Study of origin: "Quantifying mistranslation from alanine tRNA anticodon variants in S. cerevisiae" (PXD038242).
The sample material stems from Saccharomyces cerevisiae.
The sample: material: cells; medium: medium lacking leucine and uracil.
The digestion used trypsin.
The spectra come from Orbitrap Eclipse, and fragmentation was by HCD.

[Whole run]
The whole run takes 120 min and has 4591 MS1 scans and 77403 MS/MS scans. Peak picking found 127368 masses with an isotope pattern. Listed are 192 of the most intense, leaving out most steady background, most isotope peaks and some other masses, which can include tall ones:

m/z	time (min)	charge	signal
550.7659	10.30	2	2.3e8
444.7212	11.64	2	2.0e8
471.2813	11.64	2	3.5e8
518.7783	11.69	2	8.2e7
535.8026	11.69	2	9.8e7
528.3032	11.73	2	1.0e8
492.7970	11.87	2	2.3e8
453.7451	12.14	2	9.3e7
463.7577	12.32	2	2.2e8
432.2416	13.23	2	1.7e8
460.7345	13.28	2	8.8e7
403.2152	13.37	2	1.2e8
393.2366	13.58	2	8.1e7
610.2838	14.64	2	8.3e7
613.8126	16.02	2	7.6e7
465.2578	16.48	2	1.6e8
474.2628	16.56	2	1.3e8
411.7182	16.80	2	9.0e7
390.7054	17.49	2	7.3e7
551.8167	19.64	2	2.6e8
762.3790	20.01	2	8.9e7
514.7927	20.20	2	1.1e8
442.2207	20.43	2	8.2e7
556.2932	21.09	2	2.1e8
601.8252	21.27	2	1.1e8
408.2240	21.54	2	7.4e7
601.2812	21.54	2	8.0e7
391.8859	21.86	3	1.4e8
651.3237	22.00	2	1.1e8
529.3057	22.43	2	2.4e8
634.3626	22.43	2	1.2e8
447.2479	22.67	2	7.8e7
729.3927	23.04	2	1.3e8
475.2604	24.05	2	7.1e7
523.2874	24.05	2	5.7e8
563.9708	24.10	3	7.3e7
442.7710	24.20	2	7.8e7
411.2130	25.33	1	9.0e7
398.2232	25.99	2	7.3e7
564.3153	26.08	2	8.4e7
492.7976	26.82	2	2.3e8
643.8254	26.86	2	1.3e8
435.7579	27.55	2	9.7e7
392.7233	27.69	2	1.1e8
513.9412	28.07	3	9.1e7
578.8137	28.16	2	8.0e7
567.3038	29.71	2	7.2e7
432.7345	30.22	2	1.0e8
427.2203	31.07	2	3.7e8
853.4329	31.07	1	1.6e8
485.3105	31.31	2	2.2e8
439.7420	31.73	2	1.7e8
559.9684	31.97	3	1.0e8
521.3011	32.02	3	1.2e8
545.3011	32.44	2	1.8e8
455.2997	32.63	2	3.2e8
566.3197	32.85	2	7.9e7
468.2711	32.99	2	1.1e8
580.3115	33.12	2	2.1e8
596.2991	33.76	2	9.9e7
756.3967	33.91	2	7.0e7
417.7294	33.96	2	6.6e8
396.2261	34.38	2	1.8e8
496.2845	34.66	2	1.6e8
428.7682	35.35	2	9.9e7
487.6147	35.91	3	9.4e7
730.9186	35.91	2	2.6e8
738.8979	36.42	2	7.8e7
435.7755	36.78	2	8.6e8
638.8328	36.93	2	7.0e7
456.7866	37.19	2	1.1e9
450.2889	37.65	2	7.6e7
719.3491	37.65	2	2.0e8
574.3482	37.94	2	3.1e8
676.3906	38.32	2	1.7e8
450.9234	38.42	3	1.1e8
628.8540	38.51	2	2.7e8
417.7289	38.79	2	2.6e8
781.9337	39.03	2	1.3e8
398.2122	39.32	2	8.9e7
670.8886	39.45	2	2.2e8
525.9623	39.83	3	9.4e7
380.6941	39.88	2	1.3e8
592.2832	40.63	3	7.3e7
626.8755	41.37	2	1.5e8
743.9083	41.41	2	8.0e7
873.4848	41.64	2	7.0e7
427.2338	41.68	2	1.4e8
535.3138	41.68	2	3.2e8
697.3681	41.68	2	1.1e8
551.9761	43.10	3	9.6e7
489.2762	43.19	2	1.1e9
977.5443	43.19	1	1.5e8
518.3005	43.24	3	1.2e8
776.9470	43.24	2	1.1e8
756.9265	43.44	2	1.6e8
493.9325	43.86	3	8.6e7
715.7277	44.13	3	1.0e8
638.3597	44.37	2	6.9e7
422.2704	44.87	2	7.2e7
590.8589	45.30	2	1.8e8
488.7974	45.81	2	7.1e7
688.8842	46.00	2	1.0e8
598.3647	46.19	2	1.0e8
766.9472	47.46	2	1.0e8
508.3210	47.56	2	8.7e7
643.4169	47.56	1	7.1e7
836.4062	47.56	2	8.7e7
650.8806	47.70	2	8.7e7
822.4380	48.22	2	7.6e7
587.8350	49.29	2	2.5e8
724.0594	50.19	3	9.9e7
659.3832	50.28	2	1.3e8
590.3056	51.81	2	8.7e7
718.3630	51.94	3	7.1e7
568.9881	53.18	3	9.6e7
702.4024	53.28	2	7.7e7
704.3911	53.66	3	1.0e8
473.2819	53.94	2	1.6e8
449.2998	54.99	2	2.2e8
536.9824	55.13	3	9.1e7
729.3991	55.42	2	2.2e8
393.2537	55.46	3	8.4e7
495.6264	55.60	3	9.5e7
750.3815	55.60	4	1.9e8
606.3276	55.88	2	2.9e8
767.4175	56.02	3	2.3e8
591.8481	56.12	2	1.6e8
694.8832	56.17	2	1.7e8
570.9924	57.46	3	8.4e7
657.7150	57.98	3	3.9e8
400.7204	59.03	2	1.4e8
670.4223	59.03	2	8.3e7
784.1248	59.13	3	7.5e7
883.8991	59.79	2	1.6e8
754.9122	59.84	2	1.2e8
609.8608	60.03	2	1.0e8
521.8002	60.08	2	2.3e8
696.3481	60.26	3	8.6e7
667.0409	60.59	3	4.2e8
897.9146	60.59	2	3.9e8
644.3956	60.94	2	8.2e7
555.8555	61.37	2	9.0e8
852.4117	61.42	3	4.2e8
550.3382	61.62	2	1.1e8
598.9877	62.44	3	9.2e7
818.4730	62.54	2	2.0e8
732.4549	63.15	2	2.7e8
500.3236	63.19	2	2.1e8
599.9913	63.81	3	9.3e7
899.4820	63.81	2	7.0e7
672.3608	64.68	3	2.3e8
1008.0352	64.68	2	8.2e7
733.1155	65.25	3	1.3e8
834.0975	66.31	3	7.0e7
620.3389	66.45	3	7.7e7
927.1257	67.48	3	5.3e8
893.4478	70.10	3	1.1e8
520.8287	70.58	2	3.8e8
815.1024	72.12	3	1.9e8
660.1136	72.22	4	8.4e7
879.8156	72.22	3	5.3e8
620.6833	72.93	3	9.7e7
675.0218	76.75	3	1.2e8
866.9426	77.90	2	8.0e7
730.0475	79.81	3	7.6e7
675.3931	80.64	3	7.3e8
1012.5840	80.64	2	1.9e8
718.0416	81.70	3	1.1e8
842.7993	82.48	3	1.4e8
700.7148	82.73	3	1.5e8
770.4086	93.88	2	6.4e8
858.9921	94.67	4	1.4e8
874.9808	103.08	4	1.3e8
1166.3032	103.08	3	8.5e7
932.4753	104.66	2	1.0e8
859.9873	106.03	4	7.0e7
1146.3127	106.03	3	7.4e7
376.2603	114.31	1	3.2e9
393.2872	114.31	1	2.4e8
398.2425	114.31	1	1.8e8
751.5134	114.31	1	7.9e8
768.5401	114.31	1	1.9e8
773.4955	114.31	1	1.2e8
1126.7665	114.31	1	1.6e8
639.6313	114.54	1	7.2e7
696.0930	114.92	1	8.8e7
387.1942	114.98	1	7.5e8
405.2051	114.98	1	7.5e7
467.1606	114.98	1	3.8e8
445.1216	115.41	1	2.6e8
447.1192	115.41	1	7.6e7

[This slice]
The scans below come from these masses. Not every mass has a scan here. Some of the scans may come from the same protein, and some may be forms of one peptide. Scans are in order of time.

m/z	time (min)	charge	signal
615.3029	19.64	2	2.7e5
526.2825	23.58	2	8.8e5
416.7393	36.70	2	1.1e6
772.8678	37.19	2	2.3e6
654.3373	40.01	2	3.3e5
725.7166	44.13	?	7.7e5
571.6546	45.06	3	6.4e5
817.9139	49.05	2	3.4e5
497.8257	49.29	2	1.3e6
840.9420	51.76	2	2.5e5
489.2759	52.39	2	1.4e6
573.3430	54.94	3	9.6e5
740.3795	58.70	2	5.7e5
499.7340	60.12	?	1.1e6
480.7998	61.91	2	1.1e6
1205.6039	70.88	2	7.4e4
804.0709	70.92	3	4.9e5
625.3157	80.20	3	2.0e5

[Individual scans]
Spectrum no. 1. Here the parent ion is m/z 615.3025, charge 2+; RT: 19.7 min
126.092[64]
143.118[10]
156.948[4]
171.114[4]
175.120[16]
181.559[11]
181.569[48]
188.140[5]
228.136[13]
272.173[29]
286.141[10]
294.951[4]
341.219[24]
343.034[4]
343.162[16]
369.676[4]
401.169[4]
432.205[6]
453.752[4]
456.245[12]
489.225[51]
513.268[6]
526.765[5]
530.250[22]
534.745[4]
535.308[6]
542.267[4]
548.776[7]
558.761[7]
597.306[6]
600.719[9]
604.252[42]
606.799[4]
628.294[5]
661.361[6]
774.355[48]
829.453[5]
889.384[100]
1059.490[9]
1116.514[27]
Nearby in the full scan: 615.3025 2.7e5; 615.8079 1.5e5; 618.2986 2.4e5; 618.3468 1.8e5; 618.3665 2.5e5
Proposed peptide: LGK[Acetyl]DK[Acetyl]DGC[Carbamidomethyl]PR (fairly high, 90%)
Matched peaks: {"126.092": "immonium K(ac)-NH3", "143.118": "a2", "171.114": "b2", "175.120": "y1", "228.136": "internal GK[Acetyl]", "272.173": "y2", "286.141": "internal K[Acetyl]D", "341.219": "b3", "343.162": "internal GK[Acetyl]D", "401.169": "internal DK[Acetyl]D", "432.205": "y3", "456.245": "b4", "489.225": "y4", "513.268": "internal GK[Acetyl]DK[Acetyl]", "530.250": "y8++", "558.761": "y9++", "604.252": "y5", "774.355": "y6", "889.384": "y7", "1059.490": "y8", "1116.514": "y9"}

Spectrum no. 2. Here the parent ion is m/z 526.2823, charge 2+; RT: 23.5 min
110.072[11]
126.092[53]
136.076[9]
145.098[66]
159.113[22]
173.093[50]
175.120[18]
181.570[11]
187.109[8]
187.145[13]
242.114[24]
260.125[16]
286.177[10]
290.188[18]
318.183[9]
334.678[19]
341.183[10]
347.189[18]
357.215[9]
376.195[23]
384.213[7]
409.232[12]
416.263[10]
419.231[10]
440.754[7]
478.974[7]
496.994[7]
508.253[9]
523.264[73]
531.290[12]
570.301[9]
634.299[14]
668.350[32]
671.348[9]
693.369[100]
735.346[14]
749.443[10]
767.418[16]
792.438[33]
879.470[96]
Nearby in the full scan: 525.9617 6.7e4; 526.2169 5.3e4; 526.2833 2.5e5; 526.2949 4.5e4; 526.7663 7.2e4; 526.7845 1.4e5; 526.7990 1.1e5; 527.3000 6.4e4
Proposed peptide: TASVK[Acetyl]FSNR (high, 99%)
Matched peaks: {"126.092": "immonium K(ac)-NH3", "145.098": "a2", "159.113": "internal SV-CO", "173.093": "b2", "175.120": "y1", "187.109": "internal SV", "242.114": "b3-H2O", "260.125": "b3", "290.188": "internal K[Acetyl]F-CO", "318.183": "internal K[Acetyl]F", "341.183": "b4-H2O", "347.189": "y5++", "357.215": "internal SVK[Acetyl]", "376.195": "y3", "523.264": "y4", "693.369": "y5", "792.438": "y6", "879.470": "y7"}

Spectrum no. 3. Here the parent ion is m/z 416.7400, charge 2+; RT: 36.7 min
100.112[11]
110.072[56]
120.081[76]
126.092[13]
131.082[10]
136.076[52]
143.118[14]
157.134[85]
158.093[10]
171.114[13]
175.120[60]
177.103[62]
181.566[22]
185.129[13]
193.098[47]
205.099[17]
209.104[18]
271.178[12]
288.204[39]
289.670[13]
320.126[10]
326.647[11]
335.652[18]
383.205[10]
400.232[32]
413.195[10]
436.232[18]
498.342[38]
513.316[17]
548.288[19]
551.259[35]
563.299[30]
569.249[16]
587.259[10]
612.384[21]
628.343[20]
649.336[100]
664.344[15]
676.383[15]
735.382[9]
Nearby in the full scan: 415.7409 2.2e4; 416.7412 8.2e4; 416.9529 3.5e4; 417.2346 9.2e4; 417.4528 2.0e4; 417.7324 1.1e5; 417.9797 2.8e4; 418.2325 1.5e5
Proposed peptide: GYNPLIR (fairly high, 85%); or something else (very low, 15%)
Matched peaks: {"136.076": "immonium Y", "158.093": "y1-NH3", "175.120": "y1", "193.098": "a2", "271.178": "y2-NH3", "288.204": "y2", "498.342": "y4", "612.384": "y5"}

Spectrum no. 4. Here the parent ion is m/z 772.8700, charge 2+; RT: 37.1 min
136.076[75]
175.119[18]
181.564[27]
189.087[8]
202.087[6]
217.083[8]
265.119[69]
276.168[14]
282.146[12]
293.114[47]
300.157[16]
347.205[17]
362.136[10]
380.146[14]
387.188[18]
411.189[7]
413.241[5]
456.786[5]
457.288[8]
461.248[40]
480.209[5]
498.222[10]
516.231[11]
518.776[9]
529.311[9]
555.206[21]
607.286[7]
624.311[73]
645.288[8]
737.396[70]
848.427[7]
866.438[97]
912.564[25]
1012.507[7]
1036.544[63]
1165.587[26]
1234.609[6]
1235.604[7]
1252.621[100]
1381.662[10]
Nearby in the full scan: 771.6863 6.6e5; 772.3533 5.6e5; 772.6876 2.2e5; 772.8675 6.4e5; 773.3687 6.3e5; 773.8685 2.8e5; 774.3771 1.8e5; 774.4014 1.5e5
Proposed peptide: YESEK[Acetyl]ELYNATR (high, 99%)
Matched peaks: {"136.076": "immonium Y", "175.119": "y1", "189.087": "internal ES-CO", "217.083": "internal ES", "265.119": "a2", "276.168": "y2", "282.146": "internal EK[Acetyl]-H2O", "293.114": "b2", "300.157": "internal EK[Acetyl]", "347.205": "y3", "362.136": "b3-H2O", "380.146": "b3", "387.188": "internal SEK[Acetyl]", "413.241": "internal K[Acetyl]EL", "461.248": "y4", "516.231": "internal ESEK[Acetyl]", "518.776": "y8++", "607.286": "y5-NH3", "624.311": "y5", "737.396": "y6", "848.427": "y7-H2O", "866.438": "y7", "1036.544": "y8", "1165.587": "y9", "1234.609": "y10-H2O", "1235.604": "y10-NH3", "1252.621": "y10", "1381.662": "y11"}

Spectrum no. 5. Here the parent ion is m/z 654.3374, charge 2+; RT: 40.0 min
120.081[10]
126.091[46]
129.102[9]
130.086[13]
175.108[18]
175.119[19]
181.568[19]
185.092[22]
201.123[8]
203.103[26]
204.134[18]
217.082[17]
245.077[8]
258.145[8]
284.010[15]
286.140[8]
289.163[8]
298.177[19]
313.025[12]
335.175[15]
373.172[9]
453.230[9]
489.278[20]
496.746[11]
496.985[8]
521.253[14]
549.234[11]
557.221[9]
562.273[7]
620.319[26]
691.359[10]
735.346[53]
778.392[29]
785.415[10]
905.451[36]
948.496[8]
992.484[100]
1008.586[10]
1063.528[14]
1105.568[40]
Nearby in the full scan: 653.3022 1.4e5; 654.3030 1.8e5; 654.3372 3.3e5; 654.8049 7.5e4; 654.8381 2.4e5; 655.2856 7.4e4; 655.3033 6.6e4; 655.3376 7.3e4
Proposed peptide: TTLSK[Acetyl]DMSLNR (high, 99%)
Matched peaks: {"126.091": "immonium K(ac)-NH3", "175.108": "a2", "175.119": "y1", "185.092": "b2-H2O", "201.123": "internal LS", "203.103": "b2", "258.145": "internal SK[Acetyl]", "286.140": "internal K[Acetyl]D", "289.163": "y2", "298.177": "b3-H2O", "373.172": "internal SK[Acetyl]D", "453.230": "y7++", "489.278": "y4", "496.746": "y8++", "620.319": "y5", "735.346": "y6", "905.451": "y7", "992.484": "y8", "1105.568": "y9"}

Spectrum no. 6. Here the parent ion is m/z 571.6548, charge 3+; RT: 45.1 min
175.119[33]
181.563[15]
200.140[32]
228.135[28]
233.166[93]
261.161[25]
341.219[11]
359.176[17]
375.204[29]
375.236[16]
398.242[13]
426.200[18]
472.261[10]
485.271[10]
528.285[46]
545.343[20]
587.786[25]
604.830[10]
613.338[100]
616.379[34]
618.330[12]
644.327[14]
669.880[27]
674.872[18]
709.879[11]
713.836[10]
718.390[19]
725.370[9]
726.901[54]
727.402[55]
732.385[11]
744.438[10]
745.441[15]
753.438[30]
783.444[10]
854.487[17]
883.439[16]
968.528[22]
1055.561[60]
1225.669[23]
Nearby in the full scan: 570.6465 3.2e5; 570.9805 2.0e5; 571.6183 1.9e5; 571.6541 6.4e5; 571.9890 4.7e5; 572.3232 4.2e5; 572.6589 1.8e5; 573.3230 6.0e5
Proposed peptide: FLNIK[Acetyl]SNTHAK[Acetyl]SIR (fairly high, 90%)
Matched peaks: {"175.119": "y1", "200.140": "internal LN-CO", "228.135": "internal LN", "233.166": "a2", "261.161": "b2", "341.219": "internal LNI", "375.204": "b3", "375.236": "y3", "398.242": "internal NIK[Acetyl]", "485.271": "internal NIK[Acetyl]S", "528.285": "y9++", "545.343": "y4", "604.830": "y10-NH3++", "613.338": "y10++", "616.379": "y5", "669.880": "y11++", "718.390": "y12-NH3++", "726.901": "y12++", "727.402": "y12++ 13C", "753.438": "y6", "783.444": "y13++", "854.487": "y7", "968.528": "y8", "1055.561": "y9", "1225.669": "y10"}

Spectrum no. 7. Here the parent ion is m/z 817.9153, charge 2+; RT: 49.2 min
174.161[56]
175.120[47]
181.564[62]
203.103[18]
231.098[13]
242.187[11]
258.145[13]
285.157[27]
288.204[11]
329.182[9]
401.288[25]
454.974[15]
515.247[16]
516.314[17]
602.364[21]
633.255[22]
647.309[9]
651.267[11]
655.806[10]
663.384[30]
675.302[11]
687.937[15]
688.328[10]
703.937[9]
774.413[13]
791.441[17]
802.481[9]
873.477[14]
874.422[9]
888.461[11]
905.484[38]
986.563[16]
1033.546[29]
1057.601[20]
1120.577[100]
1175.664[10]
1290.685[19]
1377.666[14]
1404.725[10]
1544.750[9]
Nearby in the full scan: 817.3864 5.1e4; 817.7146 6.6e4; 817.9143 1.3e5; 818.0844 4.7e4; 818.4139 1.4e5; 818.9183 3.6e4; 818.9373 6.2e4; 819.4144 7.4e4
Proposed peptide: TENK[Acetyl]SQNQFDLIR (high, 99%)
Matched peaks: {"175.120": "y1", "203.103": "a2", "231.098": "b2", "258.145": "internal K[Acetyl]S", "285.157": "internal NK[Acetyl]", "288.204": "y2", "401.288": "y3", "515.247": "b4", "516.314": "y4", "663.384": "y5", "774.413": "y6-NH3", "791.441": "y6", "888.461": "y7-NH3", "905.484": "y7", "1033.546": "y8", "1120.577": "y9", "1290.685": "y10", "1404.725": "y11"}

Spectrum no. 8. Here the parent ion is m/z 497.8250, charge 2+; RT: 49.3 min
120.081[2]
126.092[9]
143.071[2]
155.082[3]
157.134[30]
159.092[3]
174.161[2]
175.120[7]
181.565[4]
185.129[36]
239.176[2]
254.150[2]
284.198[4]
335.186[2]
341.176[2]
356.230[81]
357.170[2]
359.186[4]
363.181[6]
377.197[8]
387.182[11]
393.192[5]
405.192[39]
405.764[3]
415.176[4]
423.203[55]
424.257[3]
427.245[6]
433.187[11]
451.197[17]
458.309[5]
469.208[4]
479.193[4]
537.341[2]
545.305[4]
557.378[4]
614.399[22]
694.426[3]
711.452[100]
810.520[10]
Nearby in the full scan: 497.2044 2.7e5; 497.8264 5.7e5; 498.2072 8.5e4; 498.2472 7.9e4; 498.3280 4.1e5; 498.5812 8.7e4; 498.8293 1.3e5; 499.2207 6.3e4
Proposed peptide: AIVPGVK[Acetyl]IR (high, 99%)
Matched peaks: {"126.092": "immonium K(ac)-NH3", "155.082": "internal PG", "157.134": "a2", "175.120": "y1", "185.129": "b2", "254.150": "internal VPG", "284.198": "b3", "356.230": "y6++", "405.764": "y7++", "424.257": "internal PGVK[Acetyl]", "458.309": "y3", "537.341": "b6", "557.378": "y4", "614.399": "y5", "694.426": "y6-NH3", "711.452": "y6", "810.520": "y7"}

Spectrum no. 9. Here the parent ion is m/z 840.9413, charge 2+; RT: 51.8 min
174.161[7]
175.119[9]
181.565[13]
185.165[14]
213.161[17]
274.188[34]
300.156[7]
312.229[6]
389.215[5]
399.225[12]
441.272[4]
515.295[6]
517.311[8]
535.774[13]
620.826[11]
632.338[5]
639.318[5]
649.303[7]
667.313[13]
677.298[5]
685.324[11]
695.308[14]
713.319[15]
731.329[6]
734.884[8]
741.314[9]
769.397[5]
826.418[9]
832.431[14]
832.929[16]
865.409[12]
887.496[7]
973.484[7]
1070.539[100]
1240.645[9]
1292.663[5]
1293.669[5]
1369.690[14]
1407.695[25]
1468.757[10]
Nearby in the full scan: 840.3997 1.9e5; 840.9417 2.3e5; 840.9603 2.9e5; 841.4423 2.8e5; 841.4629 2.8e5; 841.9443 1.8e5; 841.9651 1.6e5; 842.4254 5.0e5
Proposed peptide: no peptide assigned

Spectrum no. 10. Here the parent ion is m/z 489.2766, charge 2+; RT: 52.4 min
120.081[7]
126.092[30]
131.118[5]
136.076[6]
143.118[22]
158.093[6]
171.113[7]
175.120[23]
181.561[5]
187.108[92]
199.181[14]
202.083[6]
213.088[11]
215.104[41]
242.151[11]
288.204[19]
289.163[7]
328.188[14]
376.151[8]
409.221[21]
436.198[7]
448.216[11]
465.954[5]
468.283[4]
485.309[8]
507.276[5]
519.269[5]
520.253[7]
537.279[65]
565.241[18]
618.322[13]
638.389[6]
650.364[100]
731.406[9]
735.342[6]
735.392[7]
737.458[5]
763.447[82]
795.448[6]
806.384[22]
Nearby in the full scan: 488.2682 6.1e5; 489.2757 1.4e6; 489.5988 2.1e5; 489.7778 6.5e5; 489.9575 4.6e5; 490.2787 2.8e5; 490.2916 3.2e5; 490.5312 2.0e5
Proposed peptide: DVILQSFR (high, 99%)
Matched peaks: {"120.081": "immonium F", "158.093": "y1-NH3", "175.120": "y1", "187.108": "a2", "215.104": "b2", "242.151": "internal LQ", "328.188": "b3", "409.221": "y3", "519.269": "y4-H2O", "520.253": "y4-NH3", "537.279": "y4", "650.364": "y5", "763.447": "y6"}

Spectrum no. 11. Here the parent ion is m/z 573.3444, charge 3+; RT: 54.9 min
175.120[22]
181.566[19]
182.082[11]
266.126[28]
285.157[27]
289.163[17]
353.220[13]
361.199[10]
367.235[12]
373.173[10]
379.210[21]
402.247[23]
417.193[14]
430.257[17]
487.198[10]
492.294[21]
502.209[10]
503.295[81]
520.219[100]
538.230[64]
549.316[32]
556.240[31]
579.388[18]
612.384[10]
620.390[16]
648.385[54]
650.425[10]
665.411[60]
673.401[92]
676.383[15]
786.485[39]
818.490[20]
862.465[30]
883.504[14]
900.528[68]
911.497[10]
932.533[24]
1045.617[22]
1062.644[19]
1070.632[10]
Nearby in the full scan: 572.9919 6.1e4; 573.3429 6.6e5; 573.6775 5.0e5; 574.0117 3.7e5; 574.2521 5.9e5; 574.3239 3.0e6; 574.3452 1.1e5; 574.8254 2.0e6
Proposed peptide: HQILGVK[Acetyl]NLK[Acetyl]TLNR (fairly high, 90%)
Matched peaks: {"175.120": "y1", "266.126": "b2", "285.157": "internal K[Acetyl]N", "289.163": "y2", "361.199": "b3-H2O", "379.210": "b3", "402.247": "y3", "492.294": "b4", "503.295": "y4", "549.316": "b5", "620.390": "a6", "648.385": "b6", "673.401": "y5", "786.485": "y6", "818.490": "b7", "883.504": "y7-NH3", "900.528": "y7", "932.533": "b8", "1045.617": "b9", "1070.632": "y8"}

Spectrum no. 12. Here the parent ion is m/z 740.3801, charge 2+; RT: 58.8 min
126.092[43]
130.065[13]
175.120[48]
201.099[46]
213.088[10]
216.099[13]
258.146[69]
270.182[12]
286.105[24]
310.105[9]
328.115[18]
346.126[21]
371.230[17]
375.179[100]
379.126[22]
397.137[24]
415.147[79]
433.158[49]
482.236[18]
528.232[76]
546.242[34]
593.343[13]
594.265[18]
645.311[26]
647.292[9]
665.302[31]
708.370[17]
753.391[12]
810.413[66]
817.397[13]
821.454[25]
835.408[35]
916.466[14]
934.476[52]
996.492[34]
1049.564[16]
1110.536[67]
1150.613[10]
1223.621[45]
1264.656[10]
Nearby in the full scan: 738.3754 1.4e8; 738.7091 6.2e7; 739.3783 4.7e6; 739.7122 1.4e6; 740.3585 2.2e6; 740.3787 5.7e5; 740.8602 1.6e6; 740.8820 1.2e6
Proposed peptide: NTNTDIIDTFK[Acetyl]R (fairly high, 90%)
Matched peaks: {"126.092": "immonium K(ac)-NH3", "175.120": "y1", "216.099": "b2", "593.343": "y4", "708.370": "y5", "821.454": "y6", "1049.564": "y8", "1150.613": "y9", "1264.656": "y10"}

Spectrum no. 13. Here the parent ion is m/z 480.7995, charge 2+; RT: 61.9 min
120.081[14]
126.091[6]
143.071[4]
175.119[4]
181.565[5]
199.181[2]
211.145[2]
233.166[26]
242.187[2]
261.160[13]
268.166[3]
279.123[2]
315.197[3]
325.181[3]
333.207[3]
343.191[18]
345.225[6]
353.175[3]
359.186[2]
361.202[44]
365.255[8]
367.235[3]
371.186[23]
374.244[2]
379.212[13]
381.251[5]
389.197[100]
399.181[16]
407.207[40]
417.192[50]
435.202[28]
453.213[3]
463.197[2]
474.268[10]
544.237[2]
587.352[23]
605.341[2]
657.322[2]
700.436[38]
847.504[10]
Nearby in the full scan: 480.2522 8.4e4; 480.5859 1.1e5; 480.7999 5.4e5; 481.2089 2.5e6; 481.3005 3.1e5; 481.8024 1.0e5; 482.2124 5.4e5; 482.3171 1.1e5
Proposed peptide: LFLLEK[Acetyl]R (high, 99%)
Matched peaks: {"120.081": "immonium F", "126.091": "immonium K(ac)-NH3", "175.119": "y1", "233.166": "a2", "261.160": "b2", "345.225": "y2", "374.244": "b3", "474.268": "y3", "587.352": "y4", "700.436": "y5", "847.504": "y6"}

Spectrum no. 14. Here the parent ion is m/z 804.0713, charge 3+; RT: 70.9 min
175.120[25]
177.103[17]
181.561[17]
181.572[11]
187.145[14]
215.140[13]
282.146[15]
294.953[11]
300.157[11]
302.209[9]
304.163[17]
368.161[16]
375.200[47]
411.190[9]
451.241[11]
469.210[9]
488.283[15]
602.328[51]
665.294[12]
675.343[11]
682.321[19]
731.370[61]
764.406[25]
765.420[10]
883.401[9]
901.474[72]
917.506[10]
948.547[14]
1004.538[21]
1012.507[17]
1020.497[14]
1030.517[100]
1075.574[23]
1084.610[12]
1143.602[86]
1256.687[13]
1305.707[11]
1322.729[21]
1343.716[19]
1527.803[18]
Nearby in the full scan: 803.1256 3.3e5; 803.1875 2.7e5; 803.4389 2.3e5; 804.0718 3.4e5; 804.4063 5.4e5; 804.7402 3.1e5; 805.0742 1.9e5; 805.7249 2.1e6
Proposed peptide: GFYTNVSNPSSILEK[Acetyl]ENIAER (high, 99%)
Matched peaks: {"175.120": "y1", "177.103": "a2", "282.146": "internal EK[Acetyl]-H2O", "300.157": "internal EK[Acetyl]", "304.163": "y2", "368.161": "b3", "375.200": "y3", "451.241": "y7++", "469.210": "b4", "488.283": "y4", "602.328": "y5", "665.294": "b6-NH3", "682.321": "b6", "731.370": "y6", "764.406": "y13++", "883.401": "b8", "901.474": "y7", "1012.507": "y8-H2O", "1030.517": "y8", "1143.602": "y9", "1256.687": "y10", "1343.716": "y11", "1527.803": "y13"}

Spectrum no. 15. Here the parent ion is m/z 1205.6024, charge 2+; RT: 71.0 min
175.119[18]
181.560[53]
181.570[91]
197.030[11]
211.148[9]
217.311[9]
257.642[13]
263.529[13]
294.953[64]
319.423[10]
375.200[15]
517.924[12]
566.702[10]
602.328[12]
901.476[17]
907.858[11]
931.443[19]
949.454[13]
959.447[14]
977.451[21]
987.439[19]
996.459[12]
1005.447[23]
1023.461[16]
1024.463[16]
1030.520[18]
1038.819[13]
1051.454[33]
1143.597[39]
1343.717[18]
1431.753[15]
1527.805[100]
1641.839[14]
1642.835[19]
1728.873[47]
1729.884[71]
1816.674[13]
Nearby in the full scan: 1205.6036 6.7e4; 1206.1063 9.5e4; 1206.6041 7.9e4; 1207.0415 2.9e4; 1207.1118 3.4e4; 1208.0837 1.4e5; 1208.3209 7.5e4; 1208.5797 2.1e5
Same neutral mass as scan 14, at another charge and at about the same time. Shared peaks include scan 14's y1, y3, y5, y7, y8, y9, y11 and y13.
Proposed peptide: GFYTNVSNPSSILEK[Acetyl]ENIAER (high, 99%)
Matched peaks: {"175.119": "y1", "375.200": "y3", "602.328": "y5", "901.476": "y7", "1030.520": "y8", "1143.597": "y9", "1343.717": "y11", "1527.805": "y13", "1641.839": "y14", "1642.835": "y14 13C", "1728.873": "y15", "1729.884": "y15 13C"}

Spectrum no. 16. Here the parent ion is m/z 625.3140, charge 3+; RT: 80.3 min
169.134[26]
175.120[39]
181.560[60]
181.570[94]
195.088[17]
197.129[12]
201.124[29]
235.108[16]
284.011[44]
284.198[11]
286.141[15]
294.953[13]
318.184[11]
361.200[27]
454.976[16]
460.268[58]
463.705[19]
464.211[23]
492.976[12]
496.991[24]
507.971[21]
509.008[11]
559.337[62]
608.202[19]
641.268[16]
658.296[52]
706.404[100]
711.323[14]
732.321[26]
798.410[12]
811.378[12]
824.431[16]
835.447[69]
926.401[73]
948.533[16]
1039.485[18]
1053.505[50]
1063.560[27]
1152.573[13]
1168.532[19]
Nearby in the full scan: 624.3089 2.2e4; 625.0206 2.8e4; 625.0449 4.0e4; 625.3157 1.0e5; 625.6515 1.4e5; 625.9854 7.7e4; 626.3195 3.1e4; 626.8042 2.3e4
Proposed peptide: GHPDSFK[Acetyl]DLEFVVWR (high, 99%)
Matched peaks: {"175.120": "y1", "195.088": "b2", "235.108": "internal SF", "286.141": "internal K[Acetyl]D", "318.184": "internal FK[Acetyl]", "361.200": "y2", "460.268": "y3", "463.705": "b8++", "559.337": "y4", "641.268": "b6", "706.404": "y5", "732.321": "internal PDSFK[Acetyl]D", "811.378": "b7", "835.447": "y6", "926.401": "b8", "948.533": "y7", "1039.485": "b9", "1063.560": "y8", "1168.532": "b10"}

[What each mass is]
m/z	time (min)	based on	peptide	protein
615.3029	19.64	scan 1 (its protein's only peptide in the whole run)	LGK[Acetyl]DK[Acetyl]DGC[Carbamidomethyl]PR	RDS3 (rests on one peptide)
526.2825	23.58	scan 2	TASVK[Acetyl]FSNR	DOP1
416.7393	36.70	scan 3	GYNPLIR	SPC98
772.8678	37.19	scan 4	YESEK[Acetyl]ELYNATR	NHP6B
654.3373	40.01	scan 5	TTLSK[Acetyl]DMSLNR	DOP1
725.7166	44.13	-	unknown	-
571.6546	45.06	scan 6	FLNIK[Acetyl]SNTHAK[Acetyl]SIR	DOP1
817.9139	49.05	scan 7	TENK[Acetyl]SQNQFDLIR	SPC98
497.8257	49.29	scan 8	AIVPGVK[Acetyl]IR	LOC1
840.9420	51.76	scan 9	unknown	-
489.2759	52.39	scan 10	DVILQSFR	DOP1
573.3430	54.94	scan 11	HQILGVK[Acetyl]NLK[Acetyl]TLNR	DOP1
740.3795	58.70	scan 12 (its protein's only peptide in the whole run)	NTNTDIIDTFK[Acetyl]R	FMN1 (rests on one peptide)
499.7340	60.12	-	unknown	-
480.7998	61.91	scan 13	LFLLEK[Acetyl]R	DOP1
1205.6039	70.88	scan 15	GFYTNVSNPSSILEK[Acetyl]ENIAER	DOP1
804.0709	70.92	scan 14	GFYTNVSNPSSILEK[Acetyl]ENIAER	DOP1
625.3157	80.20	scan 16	GHPDSFK[Acetyl]DLEFVVWR	DOP1

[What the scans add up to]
- Scans 2, 5, 6, 10, 11, 13, 14, 15 and 16: 8 peptides of Protein DOP1 (DOP1, Q03921). These scans cover residues 335-345, 567-587, 714-727, 889-902, 1031-1037, 1106-1113, 1211-1219 and 1336-1350 of its 1698 residues.
- Scans 3 and 7: 2 peptides of Spindle pole body component SPC98 (SPC98, P53540). These scans cover residues 619-625 and 671-683 of its 846 residues.